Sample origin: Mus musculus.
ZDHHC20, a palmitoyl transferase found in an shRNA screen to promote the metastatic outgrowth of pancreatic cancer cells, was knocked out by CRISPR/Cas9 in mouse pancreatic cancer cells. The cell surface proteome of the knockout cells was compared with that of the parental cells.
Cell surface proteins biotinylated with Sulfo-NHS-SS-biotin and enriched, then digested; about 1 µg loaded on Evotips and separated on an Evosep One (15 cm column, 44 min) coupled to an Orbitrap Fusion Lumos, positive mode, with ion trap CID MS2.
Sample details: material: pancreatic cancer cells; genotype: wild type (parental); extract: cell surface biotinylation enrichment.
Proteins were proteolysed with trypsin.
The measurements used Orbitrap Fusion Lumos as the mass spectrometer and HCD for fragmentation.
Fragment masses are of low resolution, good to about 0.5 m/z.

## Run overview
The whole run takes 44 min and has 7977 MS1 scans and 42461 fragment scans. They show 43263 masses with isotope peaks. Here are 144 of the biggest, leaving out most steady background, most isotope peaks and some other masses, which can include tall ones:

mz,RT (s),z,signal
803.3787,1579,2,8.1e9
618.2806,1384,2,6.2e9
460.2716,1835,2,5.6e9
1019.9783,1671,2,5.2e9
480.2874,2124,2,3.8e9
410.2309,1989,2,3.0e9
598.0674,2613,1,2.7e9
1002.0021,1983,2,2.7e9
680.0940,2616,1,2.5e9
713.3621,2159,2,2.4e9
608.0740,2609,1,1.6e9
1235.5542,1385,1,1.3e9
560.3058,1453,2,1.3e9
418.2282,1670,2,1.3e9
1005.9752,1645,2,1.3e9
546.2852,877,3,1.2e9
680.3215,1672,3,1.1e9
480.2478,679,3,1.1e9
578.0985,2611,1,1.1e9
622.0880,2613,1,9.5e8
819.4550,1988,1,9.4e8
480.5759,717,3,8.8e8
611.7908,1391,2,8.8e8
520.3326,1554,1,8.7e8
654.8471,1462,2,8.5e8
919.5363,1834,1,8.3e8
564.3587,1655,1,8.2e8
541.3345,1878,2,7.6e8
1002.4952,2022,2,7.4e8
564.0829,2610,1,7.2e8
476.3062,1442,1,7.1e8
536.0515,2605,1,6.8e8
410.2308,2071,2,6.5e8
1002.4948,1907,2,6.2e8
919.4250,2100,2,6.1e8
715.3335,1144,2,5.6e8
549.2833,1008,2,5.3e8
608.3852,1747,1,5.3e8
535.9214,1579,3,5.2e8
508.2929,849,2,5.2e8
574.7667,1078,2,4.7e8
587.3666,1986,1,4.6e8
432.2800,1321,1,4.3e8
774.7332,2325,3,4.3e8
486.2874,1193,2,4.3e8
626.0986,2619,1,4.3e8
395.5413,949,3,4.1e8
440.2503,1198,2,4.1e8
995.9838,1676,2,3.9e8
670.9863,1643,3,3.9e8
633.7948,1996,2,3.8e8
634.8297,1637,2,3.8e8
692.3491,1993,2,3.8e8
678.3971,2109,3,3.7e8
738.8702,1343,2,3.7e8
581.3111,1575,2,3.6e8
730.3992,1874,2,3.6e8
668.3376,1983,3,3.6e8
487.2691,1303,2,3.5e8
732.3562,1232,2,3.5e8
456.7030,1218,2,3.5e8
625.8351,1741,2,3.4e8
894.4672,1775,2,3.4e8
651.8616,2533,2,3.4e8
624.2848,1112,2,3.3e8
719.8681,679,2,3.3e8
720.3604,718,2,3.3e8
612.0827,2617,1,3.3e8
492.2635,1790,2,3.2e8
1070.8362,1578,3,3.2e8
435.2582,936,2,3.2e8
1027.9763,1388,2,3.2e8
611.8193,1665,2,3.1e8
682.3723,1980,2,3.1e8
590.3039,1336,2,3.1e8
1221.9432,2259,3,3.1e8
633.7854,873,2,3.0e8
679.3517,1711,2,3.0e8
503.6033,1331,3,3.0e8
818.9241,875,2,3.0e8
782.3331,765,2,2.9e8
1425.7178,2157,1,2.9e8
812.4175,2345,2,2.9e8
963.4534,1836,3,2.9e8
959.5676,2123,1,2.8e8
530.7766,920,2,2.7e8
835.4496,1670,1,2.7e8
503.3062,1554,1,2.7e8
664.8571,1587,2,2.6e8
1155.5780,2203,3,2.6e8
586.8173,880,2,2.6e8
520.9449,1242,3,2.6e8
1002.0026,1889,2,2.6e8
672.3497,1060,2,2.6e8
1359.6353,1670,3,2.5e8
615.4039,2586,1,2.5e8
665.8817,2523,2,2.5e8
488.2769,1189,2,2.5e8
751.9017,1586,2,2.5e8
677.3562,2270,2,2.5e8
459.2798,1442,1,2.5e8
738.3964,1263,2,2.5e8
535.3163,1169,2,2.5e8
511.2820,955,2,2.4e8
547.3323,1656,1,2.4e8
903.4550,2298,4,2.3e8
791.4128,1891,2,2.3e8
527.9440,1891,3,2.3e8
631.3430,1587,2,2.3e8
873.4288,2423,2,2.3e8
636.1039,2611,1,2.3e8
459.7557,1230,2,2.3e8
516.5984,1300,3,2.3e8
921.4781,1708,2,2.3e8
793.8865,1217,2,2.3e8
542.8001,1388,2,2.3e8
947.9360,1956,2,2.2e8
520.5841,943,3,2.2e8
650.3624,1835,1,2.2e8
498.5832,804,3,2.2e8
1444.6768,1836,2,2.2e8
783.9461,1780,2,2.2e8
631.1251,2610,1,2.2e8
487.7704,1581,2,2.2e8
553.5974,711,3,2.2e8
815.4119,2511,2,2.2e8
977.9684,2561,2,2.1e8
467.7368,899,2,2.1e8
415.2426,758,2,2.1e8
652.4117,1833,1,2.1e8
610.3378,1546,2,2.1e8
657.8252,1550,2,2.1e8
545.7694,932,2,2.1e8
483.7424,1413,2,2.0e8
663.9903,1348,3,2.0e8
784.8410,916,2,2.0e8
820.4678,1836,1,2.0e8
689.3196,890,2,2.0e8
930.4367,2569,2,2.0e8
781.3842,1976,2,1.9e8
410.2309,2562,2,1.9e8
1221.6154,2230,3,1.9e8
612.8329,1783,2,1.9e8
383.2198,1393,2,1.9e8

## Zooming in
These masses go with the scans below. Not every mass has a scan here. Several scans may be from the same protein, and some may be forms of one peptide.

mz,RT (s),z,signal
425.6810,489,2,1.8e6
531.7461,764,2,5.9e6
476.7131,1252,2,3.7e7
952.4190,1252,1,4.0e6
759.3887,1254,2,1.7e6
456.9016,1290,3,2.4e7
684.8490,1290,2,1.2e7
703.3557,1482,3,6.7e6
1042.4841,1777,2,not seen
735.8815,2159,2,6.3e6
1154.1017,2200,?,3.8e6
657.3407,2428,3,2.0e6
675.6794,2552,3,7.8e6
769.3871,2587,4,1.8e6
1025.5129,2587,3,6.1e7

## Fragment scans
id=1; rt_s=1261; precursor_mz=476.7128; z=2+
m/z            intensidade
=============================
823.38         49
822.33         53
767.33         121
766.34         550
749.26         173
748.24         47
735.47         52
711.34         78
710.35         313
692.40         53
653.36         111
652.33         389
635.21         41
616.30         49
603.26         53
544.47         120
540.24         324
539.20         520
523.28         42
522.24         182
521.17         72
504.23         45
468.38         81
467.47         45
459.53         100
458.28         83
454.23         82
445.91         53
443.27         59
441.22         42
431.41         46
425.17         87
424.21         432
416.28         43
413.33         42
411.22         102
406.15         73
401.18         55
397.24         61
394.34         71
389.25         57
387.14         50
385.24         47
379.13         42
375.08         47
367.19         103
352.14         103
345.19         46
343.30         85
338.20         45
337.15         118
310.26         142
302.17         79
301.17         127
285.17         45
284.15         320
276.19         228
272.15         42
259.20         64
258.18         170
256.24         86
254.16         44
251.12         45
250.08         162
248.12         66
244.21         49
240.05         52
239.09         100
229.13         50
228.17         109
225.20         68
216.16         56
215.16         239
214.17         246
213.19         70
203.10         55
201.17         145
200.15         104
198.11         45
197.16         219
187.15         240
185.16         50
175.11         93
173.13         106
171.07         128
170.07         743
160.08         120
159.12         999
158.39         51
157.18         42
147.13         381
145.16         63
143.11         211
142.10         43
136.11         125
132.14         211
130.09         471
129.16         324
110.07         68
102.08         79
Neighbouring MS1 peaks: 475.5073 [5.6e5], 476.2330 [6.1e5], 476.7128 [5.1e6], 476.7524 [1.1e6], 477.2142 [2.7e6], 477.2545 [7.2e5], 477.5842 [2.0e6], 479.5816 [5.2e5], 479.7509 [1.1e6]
Explained peaks:
mz,ion
129.16,y1-18
130.09,y1-17
147.13,y1
250.08,y2
284.15,b2-17
301.17,b2
337.15,y3
397.24,b3-17
406.15,y4-18
424.21,y4
425.17,y4 isotope
521.17,y5-18
522.24,y5-17
523.28,y5-17 isotope
539.20,y5
616.30,b5
652.33,y6
653.36,y6 isotope
766.34,y7
767.33,y7 isotope
Top hit: WNIDSSCK
Conf.: near certain, 99%
Protein: Transferrin receptor protein 1 (Tfrc, Q62351)

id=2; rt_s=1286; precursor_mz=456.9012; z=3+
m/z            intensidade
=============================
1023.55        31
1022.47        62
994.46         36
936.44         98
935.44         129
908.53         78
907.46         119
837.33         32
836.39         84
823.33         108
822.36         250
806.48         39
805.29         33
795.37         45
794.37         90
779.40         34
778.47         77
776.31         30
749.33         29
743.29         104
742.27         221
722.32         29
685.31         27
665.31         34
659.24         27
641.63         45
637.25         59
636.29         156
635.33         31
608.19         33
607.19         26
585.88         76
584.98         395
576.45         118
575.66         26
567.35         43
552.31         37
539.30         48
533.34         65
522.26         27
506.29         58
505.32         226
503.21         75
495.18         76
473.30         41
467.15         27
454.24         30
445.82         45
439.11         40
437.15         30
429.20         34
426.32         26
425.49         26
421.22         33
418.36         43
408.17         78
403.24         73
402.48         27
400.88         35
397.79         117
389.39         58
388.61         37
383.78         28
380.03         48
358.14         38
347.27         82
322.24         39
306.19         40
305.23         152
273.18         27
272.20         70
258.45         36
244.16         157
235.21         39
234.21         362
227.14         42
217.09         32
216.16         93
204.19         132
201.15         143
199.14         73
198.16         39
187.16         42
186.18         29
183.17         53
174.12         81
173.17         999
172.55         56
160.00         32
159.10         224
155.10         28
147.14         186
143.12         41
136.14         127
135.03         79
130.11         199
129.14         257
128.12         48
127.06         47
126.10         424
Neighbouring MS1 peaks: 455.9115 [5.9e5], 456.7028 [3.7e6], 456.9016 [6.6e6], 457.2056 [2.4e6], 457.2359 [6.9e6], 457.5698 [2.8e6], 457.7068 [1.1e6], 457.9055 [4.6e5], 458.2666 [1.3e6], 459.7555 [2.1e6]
Explained peaks:
mz,ion
129.14,y1-18
136.14,imm(Y)
147.14,y1
159.10,imm(W)
173.17,a2
201.15,b2
216.16,y2-18
234.21,y2
347.27,y3
533.34,y4
584.98,y9^2
635.33,b5
722.32,b6
836.39,b7
837.33,b7 isotope
1022.47,b8
1023.55,b8 isotope
Top hit: SLYRDSNWISK
Conf.: near certain, 99%
Protein: Transferrin receptor protein 1 (Tfrc, Q62351)

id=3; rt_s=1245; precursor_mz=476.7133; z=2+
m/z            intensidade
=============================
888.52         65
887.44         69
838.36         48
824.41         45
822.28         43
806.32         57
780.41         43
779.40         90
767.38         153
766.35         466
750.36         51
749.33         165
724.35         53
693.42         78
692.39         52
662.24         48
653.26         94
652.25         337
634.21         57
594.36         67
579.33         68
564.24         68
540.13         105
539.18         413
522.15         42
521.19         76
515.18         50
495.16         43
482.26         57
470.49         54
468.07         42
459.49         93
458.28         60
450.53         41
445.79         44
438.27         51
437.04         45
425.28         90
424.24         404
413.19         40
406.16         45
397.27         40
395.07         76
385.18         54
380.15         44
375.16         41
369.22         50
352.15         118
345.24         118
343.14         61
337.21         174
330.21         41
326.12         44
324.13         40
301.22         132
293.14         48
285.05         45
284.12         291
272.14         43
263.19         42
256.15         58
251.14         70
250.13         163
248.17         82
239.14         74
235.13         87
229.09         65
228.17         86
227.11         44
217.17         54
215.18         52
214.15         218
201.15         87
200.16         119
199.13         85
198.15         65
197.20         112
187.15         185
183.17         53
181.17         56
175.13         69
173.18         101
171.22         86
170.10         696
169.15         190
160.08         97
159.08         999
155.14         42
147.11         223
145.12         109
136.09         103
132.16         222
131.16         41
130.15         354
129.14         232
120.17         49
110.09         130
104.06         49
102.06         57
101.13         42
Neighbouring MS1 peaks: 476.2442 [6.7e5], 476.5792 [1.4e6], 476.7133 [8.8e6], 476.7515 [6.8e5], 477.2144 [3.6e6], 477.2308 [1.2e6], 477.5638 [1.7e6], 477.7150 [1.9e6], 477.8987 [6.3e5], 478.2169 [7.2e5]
Same precursor as scan 1 and at about the same time. Recurring here: scan 1's b2, y1, y2, y3, y4, y5, y6 and y7.
Explained peaks:
mz,ion
129.14,y1-18
147.11,y1
250.13,y2
284.12,b2-17
301.22,b2
337.21,y3
397.27,b3-17
406.16,y4-18
424.24,y4
425.28,y4 isotope
521.19,y5-18
539.18,y5
540.13,y5 isotope
652.25,y6
653.26,y6 isotope
749.33,y7-17
750.36,y7-17 isotope
766.35,y7
767.38,y7 isotope
806.32,b7
Top hit: WNIDSSCK
Conf.: near certain, 99%
Protein: Transferrin receptor protein 1 (Tfrc, Q62351)

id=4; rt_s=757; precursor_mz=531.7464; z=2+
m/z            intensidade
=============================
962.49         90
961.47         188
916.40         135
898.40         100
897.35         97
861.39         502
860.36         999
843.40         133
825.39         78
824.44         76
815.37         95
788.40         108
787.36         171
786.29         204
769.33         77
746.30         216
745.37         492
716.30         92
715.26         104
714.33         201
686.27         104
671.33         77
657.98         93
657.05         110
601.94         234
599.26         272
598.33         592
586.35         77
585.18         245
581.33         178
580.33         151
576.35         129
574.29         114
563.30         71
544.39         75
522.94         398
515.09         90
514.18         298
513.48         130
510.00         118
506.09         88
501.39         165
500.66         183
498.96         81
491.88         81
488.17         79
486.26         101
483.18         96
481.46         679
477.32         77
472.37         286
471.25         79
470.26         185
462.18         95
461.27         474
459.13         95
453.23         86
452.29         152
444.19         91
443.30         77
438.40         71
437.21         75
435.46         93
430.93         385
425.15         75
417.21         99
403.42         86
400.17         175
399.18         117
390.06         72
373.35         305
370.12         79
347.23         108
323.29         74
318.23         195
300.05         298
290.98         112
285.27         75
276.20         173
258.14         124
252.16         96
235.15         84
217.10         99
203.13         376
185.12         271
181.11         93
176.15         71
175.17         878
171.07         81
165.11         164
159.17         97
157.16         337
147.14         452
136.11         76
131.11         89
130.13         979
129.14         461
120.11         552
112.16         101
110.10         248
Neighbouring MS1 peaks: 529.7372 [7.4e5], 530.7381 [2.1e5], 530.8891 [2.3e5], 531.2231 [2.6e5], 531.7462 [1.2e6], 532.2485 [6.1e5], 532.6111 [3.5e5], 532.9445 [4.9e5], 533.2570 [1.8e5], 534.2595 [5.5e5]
Explained peaks:
mz,ion
110.10,imm(H)
120.11,imm(F)
129.14,y1-18
130.13,y1-17
147.14,y1
175.17,a2
185.12,b2-18
203.13,b2
258.14,y2-18
276.20,y2
318.23,b3
347.23,y3
373.35,y6^2
430.93,y7^2
437.21,a4
443.30,y4-18
444.19,y4-17
461.27,y4
462.18,y4 isotope
481.46,y8^2
522.94,precursor-18^2
580.33,y5-18
581.33,y5-17
598.33,y5
599.26,y5 isotope
745.37,y6
746.30,y6 isotope
769.33,b7-18
843.40,y7-17
860.36,y7
861.39,y7 isotope
898.40,b8-18
916.40,b8
961.47,y8
962.49,y8 isotope
Top hit: TTDFHNAEK
Conf.: near certain, 99%
Protein: Transferrin receptor protein 1 (Tfrc, Q62351)

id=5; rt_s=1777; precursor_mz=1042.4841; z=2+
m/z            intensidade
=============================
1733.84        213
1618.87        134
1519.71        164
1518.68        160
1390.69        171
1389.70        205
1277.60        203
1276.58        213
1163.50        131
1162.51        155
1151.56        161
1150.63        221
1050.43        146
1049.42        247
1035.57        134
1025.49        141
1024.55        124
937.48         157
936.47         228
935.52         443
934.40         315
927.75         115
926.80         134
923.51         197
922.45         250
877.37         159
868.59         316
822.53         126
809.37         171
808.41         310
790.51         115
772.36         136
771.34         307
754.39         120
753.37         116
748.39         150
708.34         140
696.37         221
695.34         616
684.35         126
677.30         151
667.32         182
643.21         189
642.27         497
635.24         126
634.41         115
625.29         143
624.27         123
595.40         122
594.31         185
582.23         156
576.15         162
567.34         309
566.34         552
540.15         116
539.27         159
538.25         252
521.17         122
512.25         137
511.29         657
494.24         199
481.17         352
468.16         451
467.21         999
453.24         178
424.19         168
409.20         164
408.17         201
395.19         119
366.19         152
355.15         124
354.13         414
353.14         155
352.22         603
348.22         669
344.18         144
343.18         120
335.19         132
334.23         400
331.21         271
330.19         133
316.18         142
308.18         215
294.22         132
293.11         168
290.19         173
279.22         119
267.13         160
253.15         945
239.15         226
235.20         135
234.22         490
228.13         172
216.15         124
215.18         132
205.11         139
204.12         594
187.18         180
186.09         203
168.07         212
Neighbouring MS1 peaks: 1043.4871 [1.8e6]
Explained peaks:
mz,ion
215.18,b2
234.22,y2
330.19,y3-18
331.21,y3-17
334.23,b3-18
348.22,y3
352.22,b3
353.14,b3 isotope
467.21,b4
494.24,y4-17
511.29,y4
512.25,y4 isotope
538.25,a5
566.34,b5
624.27,y5-18
625.29,y5-17
642.27,y5
643.21,y5 isotope
667.32,a6
677.30,b6-18
695.34,b6
696.37,b6 isotope
753.37,y6-18
771.34,y6
772.36,y6 isotope
790.51,b7-18
808.41,b7
809.37,b7 isotope
922.45,b8
934.40,y7
935.52,y15^2
1035.57,b9
1049.42,y8
1050.43,y8 isotope
1150.63,b10
1151.56,b10 isotope
1162.51,y9
1163.50,y9 isotope
1276.58,y10
1277.60,y10 isotope
1389.70,y11
1390.69,y11 isotope
1518.68,y12
1519.71,y12 isotope
Top hit: LTHDVELNLDYEMYNSK
Conf.: near certain, 99%
Protein: Transferrin receptor protein 1 (Tfrc, Q62351)

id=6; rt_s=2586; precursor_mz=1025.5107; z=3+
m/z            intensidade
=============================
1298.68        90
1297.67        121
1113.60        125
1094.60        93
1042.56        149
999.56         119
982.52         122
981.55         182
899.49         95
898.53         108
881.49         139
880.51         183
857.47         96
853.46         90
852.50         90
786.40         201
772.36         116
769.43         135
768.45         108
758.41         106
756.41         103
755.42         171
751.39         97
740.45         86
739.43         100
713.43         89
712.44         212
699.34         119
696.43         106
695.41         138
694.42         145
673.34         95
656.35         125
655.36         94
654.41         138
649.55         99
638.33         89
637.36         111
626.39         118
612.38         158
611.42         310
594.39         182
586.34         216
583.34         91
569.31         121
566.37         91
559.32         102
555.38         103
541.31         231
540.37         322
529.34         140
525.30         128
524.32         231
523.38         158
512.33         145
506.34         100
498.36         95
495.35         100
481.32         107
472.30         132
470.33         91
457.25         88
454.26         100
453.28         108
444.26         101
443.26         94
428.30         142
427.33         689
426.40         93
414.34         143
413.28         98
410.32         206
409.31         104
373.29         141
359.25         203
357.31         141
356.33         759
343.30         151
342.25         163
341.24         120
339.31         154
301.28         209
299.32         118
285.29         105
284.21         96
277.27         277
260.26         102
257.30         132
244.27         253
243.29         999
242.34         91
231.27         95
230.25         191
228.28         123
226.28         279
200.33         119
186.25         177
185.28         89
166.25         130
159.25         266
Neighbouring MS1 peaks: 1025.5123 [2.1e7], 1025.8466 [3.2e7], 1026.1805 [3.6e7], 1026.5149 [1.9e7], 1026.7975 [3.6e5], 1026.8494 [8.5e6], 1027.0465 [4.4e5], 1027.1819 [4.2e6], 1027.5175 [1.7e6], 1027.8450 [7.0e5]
Explained peaks:
mz,ion
159.25,imm(W)
166.25,y1
243.29,b2
356.33,b3
357.31,b3 isotope
409.31,y3 or b4-18
410.32,b4-17
427.33,b4
428.30,b4 isotope
523.38,b5-17
524.32,y4
540.37,b5
594.39,b6-17
611.42,b6
612.38,b6 isotope
637.36,y5
712.44,b7
713.43,b7 isotope
751.39,y6
880.51,b8-18
898.53,b8
999.56,b9
Top hit: NQLALATWTIQGVANALSGDIWNIDNEF
Conf.: near certain, 99%
Protein: Transferrin receptor protein 1 (Tfrc, Q62351)

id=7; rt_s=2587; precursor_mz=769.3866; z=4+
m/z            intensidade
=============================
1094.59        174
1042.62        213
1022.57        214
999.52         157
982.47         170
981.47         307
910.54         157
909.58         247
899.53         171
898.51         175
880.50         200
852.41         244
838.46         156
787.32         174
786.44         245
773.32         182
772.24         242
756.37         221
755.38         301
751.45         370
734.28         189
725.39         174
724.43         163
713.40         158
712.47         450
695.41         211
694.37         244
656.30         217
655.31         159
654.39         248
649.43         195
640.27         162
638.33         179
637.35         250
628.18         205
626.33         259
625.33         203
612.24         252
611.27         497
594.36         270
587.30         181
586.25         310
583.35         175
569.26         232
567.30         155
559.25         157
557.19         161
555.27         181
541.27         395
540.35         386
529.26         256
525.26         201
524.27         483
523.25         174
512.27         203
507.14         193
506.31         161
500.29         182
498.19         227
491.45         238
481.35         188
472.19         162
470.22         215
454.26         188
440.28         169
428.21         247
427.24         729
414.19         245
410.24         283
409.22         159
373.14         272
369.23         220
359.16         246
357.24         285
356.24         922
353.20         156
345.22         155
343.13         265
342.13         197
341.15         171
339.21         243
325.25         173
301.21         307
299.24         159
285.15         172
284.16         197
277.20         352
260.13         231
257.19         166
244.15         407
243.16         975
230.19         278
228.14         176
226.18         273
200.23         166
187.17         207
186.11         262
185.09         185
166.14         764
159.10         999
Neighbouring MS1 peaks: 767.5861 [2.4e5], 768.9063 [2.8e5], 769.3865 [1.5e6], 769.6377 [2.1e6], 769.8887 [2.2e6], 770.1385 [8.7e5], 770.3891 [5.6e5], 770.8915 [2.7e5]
Same neutral mass as scan 6, at another charge and at about the same time. Recurring here: that scan's b6, b7, b8, b9, y1, y4, y5 and y6.
Explained peaks:
mz,ion
159.10,imm(W)
166.14,y1
226.18,b2-17
243.16,b2
277.20,y2-18
339.21,b3-17
356.24,b3
357.24,b3 isotope
409.22,y3
410.24,b4-17
427.24,b4
428.21,b4 isotope
524.27,y4
525.26,y4 isotope
540.35,b5
594.36,b6-17
611.27,b6
612.24,b6 isotope
637.35,y5
712.47,b7
713.40,b7 isotope
751.45,y6
880.50,b8-18
898.51,b8
999.52,b9
Top hit: NQLALATWTIQGVANALSGDIWNIDNEF
Conf.: very likely, 90%
Protein: Transferrin receptor protein 1 (Tfrc, Q62351)

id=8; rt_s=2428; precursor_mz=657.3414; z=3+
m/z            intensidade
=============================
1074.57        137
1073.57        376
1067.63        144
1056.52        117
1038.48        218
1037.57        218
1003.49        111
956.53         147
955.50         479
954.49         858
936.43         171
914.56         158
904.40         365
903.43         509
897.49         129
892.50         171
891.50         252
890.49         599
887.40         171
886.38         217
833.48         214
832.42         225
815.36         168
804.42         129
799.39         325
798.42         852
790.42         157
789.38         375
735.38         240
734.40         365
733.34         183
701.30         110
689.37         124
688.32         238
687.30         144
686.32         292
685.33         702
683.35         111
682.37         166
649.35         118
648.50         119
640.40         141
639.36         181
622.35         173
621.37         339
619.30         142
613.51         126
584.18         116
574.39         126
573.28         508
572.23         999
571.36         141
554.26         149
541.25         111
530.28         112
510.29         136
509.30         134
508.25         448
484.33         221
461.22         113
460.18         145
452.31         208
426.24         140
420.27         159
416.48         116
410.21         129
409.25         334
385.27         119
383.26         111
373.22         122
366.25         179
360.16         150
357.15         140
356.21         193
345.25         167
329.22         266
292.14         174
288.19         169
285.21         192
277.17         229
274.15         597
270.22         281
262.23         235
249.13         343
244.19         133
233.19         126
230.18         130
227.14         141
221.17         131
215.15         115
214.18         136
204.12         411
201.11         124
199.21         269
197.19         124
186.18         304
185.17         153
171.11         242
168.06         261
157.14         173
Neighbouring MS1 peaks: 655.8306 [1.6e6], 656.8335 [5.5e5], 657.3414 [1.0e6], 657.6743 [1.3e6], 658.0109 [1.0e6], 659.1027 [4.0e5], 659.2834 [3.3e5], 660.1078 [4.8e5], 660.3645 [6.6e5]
Explained peaks:
mz,ion
171.11,b2
244.19,y2-18
262.23,y2
285.21,b3
356.21,b4
409.25,y3
410.21,y3 isotope
452.31,b9^2
484.33,b5
554.26,y4-18 or b6-17
571.36,b6
572.23,y4
573.28,y4 isotope
685.33,y5
686.32,y5 isotope
701.30,b7-17
798.42,y6
799.39,y6 isotope
804.42,a8
815.36,b8-17
832.42,b8
897.49,y7
903.43,b9
904.40,b9 isotope
954.49,y8
955.50,y8 isotope
1067.63,y9
1073.57,b11
1074.57,b11 isotope
Top hit: VANAQSFNAIGVLIYM(+15.99)DK
Conf.: near certain, 99%
Protein: Transferrin receptor protein 1 (Tfrc, Q62351)

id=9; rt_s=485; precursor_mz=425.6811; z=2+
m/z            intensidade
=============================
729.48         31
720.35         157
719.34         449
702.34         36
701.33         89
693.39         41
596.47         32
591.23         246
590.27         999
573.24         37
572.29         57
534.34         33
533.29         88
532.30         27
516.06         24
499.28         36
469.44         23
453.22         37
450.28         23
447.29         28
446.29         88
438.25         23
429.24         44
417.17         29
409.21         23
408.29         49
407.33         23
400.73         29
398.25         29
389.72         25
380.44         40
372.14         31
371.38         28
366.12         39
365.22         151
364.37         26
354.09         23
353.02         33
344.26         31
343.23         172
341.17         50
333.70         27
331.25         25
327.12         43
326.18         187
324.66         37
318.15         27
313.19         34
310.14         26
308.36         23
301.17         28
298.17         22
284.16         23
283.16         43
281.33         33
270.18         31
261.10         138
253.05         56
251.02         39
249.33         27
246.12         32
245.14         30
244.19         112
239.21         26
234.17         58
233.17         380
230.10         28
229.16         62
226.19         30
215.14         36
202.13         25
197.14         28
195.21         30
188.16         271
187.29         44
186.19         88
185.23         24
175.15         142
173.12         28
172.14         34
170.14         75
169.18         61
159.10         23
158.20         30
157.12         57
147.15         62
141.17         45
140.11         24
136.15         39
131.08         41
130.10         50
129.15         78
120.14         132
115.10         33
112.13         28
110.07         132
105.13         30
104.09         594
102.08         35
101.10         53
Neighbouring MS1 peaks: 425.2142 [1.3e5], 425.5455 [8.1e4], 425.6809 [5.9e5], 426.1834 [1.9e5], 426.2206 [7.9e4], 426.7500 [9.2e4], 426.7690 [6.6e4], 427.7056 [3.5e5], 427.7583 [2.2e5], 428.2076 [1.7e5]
Explained peaks:
mz,ion
175.15,y1
229.16,y2-17
233.17,a2
246.12,y2
261.10,b2
318.15,b3
326.18,y3-17
343.23,y3
429.24,y4-17
446.29,y4
447.29,y4 isotope
533.29,y5
534.34,y5 isotope
572.29,y6-18
590.27,y6
591.23,y6 isotope
701.33,y7-18
719.34,y7
720.35,y7 isotope
Top hit: MEGSCPAR
Conf.: near certain, 99%
Protein: Transferrin receptor protein 1 (Tfrc, Q62351)

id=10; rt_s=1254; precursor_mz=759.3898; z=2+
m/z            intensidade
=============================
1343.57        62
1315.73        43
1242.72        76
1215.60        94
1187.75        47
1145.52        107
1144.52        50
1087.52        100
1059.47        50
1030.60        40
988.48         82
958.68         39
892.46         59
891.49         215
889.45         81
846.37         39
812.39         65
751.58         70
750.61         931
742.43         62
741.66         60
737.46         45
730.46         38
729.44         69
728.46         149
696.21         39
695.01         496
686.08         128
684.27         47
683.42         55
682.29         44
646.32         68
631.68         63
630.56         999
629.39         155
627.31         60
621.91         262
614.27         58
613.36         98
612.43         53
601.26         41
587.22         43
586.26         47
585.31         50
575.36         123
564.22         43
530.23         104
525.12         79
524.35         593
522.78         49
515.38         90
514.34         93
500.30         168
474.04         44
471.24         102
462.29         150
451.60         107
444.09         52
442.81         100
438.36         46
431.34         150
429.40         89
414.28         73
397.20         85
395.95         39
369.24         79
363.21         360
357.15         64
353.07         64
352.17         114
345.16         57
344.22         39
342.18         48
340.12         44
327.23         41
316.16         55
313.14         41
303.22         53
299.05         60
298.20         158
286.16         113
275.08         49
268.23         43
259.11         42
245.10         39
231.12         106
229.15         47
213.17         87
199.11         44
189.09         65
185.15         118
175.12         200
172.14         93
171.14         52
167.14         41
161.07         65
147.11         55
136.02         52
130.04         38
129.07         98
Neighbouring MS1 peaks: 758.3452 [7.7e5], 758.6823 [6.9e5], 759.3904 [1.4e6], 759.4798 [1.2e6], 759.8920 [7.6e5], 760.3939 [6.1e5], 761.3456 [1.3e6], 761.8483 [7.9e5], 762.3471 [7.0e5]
Explained peaks:
mz,ion
136.02,imm(Y)
175.12,y1
231.12,a2
259.11,b2
286.16,y2-17
303.22,y2
357.15,y3-17
414.28,y4-17
431.34,y4
471.24,b4
524.35,y9^2
530.23,y5
612.43,y6-17
627.31,b5
629.39,y6
630.56,y11^2
686.08,y12-18^2
695.01,y12^2
728.46,y7
729.44,y7 isotope
750.61,precursor-18^2
889.45,b7
891.49,y8
892.46,y8 isotope
988.48,b8
1030.60,y9-17
1087.52,b9
1144.52,b10
1145.52,y10-17
1215.60,b11
1242.72,y11-17
1343.57,b12
Top hit: EEPDRYVVVGAQR
Conf.: near certain, 99%
Protein: Transferrin receptor protein 1 (Tfrc, Q62351)

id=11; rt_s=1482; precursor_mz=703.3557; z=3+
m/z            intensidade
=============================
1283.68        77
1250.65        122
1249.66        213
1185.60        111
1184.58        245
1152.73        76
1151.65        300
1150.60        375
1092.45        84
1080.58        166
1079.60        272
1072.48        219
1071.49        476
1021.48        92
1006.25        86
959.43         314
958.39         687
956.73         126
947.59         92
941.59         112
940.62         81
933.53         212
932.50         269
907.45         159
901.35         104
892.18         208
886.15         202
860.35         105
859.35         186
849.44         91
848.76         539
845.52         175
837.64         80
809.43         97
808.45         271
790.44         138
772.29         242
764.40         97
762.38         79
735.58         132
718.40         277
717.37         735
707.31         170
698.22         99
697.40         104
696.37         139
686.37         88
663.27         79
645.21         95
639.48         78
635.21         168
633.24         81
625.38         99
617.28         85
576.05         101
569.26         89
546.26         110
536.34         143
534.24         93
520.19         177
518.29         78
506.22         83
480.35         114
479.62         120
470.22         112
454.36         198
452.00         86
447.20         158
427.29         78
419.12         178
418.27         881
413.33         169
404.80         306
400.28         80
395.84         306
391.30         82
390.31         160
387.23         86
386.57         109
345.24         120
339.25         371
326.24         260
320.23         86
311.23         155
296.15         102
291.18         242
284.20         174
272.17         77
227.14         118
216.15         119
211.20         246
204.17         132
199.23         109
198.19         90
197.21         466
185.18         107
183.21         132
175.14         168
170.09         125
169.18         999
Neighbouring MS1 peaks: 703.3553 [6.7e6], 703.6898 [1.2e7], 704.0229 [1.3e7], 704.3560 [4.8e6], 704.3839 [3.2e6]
Explained peaks:
mz,ion
169.18,a2
197.21,b2
204.17,y2
291.18,y3
326.24,b3
390.31,y4
576.05,y11^2
625.38,y12^2
639.48,b6
696.37,b7 or b13^2
717.37,y7
718.40,y7 isotope
735.58,y14^2
845.52,y8
848.76,y16^2
859.35,b8
860.35,b8 isotope
892.18,y17^2
932.50,y9
956.73,y18^2
958.39,b9
959.43,b9 isotope
1006.25,y19^2
1079.60,y10
1080.58,y10 isotope
1150.60,y11
1151.65,y11 isotope
1249.66,y12
1250.65,y12 isotope
Top hit: PVESPEGYVAFSKPTEVSGK
Conf.: near certain, 99%
Protein: Transferrin receptor protein 1 (Tfrc, Q62351)

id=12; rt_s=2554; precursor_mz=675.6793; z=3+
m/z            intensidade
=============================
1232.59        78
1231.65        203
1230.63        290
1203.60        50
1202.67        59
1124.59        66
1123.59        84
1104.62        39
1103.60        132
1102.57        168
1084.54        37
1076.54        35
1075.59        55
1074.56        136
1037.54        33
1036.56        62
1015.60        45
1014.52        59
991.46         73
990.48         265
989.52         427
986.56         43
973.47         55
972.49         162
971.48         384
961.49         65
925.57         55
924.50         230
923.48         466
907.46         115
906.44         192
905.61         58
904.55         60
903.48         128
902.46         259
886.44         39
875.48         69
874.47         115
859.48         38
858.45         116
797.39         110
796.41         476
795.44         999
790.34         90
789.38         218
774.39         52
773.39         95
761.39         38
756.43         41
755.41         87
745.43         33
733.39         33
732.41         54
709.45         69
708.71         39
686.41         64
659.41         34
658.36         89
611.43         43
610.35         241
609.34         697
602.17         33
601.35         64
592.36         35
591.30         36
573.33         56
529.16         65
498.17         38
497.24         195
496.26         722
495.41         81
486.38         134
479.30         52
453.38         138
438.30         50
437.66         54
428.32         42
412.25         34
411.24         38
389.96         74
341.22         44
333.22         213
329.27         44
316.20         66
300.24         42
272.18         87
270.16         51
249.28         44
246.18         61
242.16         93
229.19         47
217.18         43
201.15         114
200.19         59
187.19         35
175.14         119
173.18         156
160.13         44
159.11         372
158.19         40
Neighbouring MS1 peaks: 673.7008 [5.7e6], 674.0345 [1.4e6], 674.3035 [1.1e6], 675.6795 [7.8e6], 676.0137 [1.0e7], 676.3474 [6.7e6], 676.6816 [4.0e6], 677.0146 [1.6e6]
Explained peaks:
mz,ion
159.11,imm(W)
175.14,y1
217.18,b2
229.19,y2-17
246.18,y2
316.20,y3-17
333.22,y3
486.38,b4 or b9-18^2
495.41,b9^2
496.26,y4
497.24,y4 isotope
591.30,y5-18
601.35,b5
602.17,b5 isotope
609.34,y5
610.35,y5 isotope
732.41,b6
733.39,b6 isotope
789.38,b7
790.34,b7 isotope
795.44,y6
796.41,y6 isotope
902.46,b8
903.48,b8 isotope
906.44,y7-17
907.46,y7-17 isotope
923.48,y7
924.50,y7 isotope
971.48,b9-18
972.49,b9-18 isotope
989.52,b9
990.48,b9 isotope
1036.56,y8
1037.54,y8 isotope
1084.54,b10-18
1102.57,b10
1103.60,b10 isotope
1123.59,y9
1124.59,y9 isotope
1230.63,b11
1231.65,b11 isotope
Top hit: TDIRDMGLSLQWLYSAR
Conf.: near certain, 99%
Protein: Transferrin receptor protein 1 (Tfrc, Q62351)

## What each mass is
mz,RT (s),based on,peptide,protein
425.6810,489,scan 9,MEGSCPAR,Tfrc
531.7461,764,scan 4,TTDFHNAEK,Tfrc
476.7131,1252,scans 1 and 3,WNIDSSCK,Tfrc
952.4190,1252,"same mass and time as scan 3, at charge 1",WNIDSSCK,Tfrc
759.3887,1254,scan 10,EEPDRYVVVGAQR,Tfrc
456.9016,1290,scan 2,SLYRDSNWISK,Tfrc
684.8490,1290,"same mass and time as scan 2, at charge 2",SLYRDSNWISK,Tfrc
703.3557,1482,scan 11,PVESPEGYVAFSKPTEVSGK,Tfrc
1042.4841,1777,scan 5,LTHDVELNLDYEMYNSK,Tfrc
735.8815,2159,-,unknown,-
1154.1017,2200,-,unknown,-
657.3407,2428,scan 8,VANAQSFNAIGVLIYM(+15.99)DK,Tfrc
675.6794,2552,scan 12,TDIRDMGLSLQWLYSAR,Tfrc
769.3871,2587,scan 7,NQLALATWTIQGVANALSGDIWNIDNEF,Tfrc
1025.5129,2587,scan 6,NQLALATWTIQGVANALSGDIWNIDNEF,Tfrc

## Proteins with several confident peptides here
- Scans 1, 2, 3, 4, 5, 6, 7, 8, 9, 10, 11 and 12: 10 peptides of Transferrin receptor protein 1 (Tfrc, Q62351). These scans cover residues 214-233, 270-287, 351-366, 399-411, 524-534, 604-620, 633-649, 660-668 and 736-763 of its 763 residues.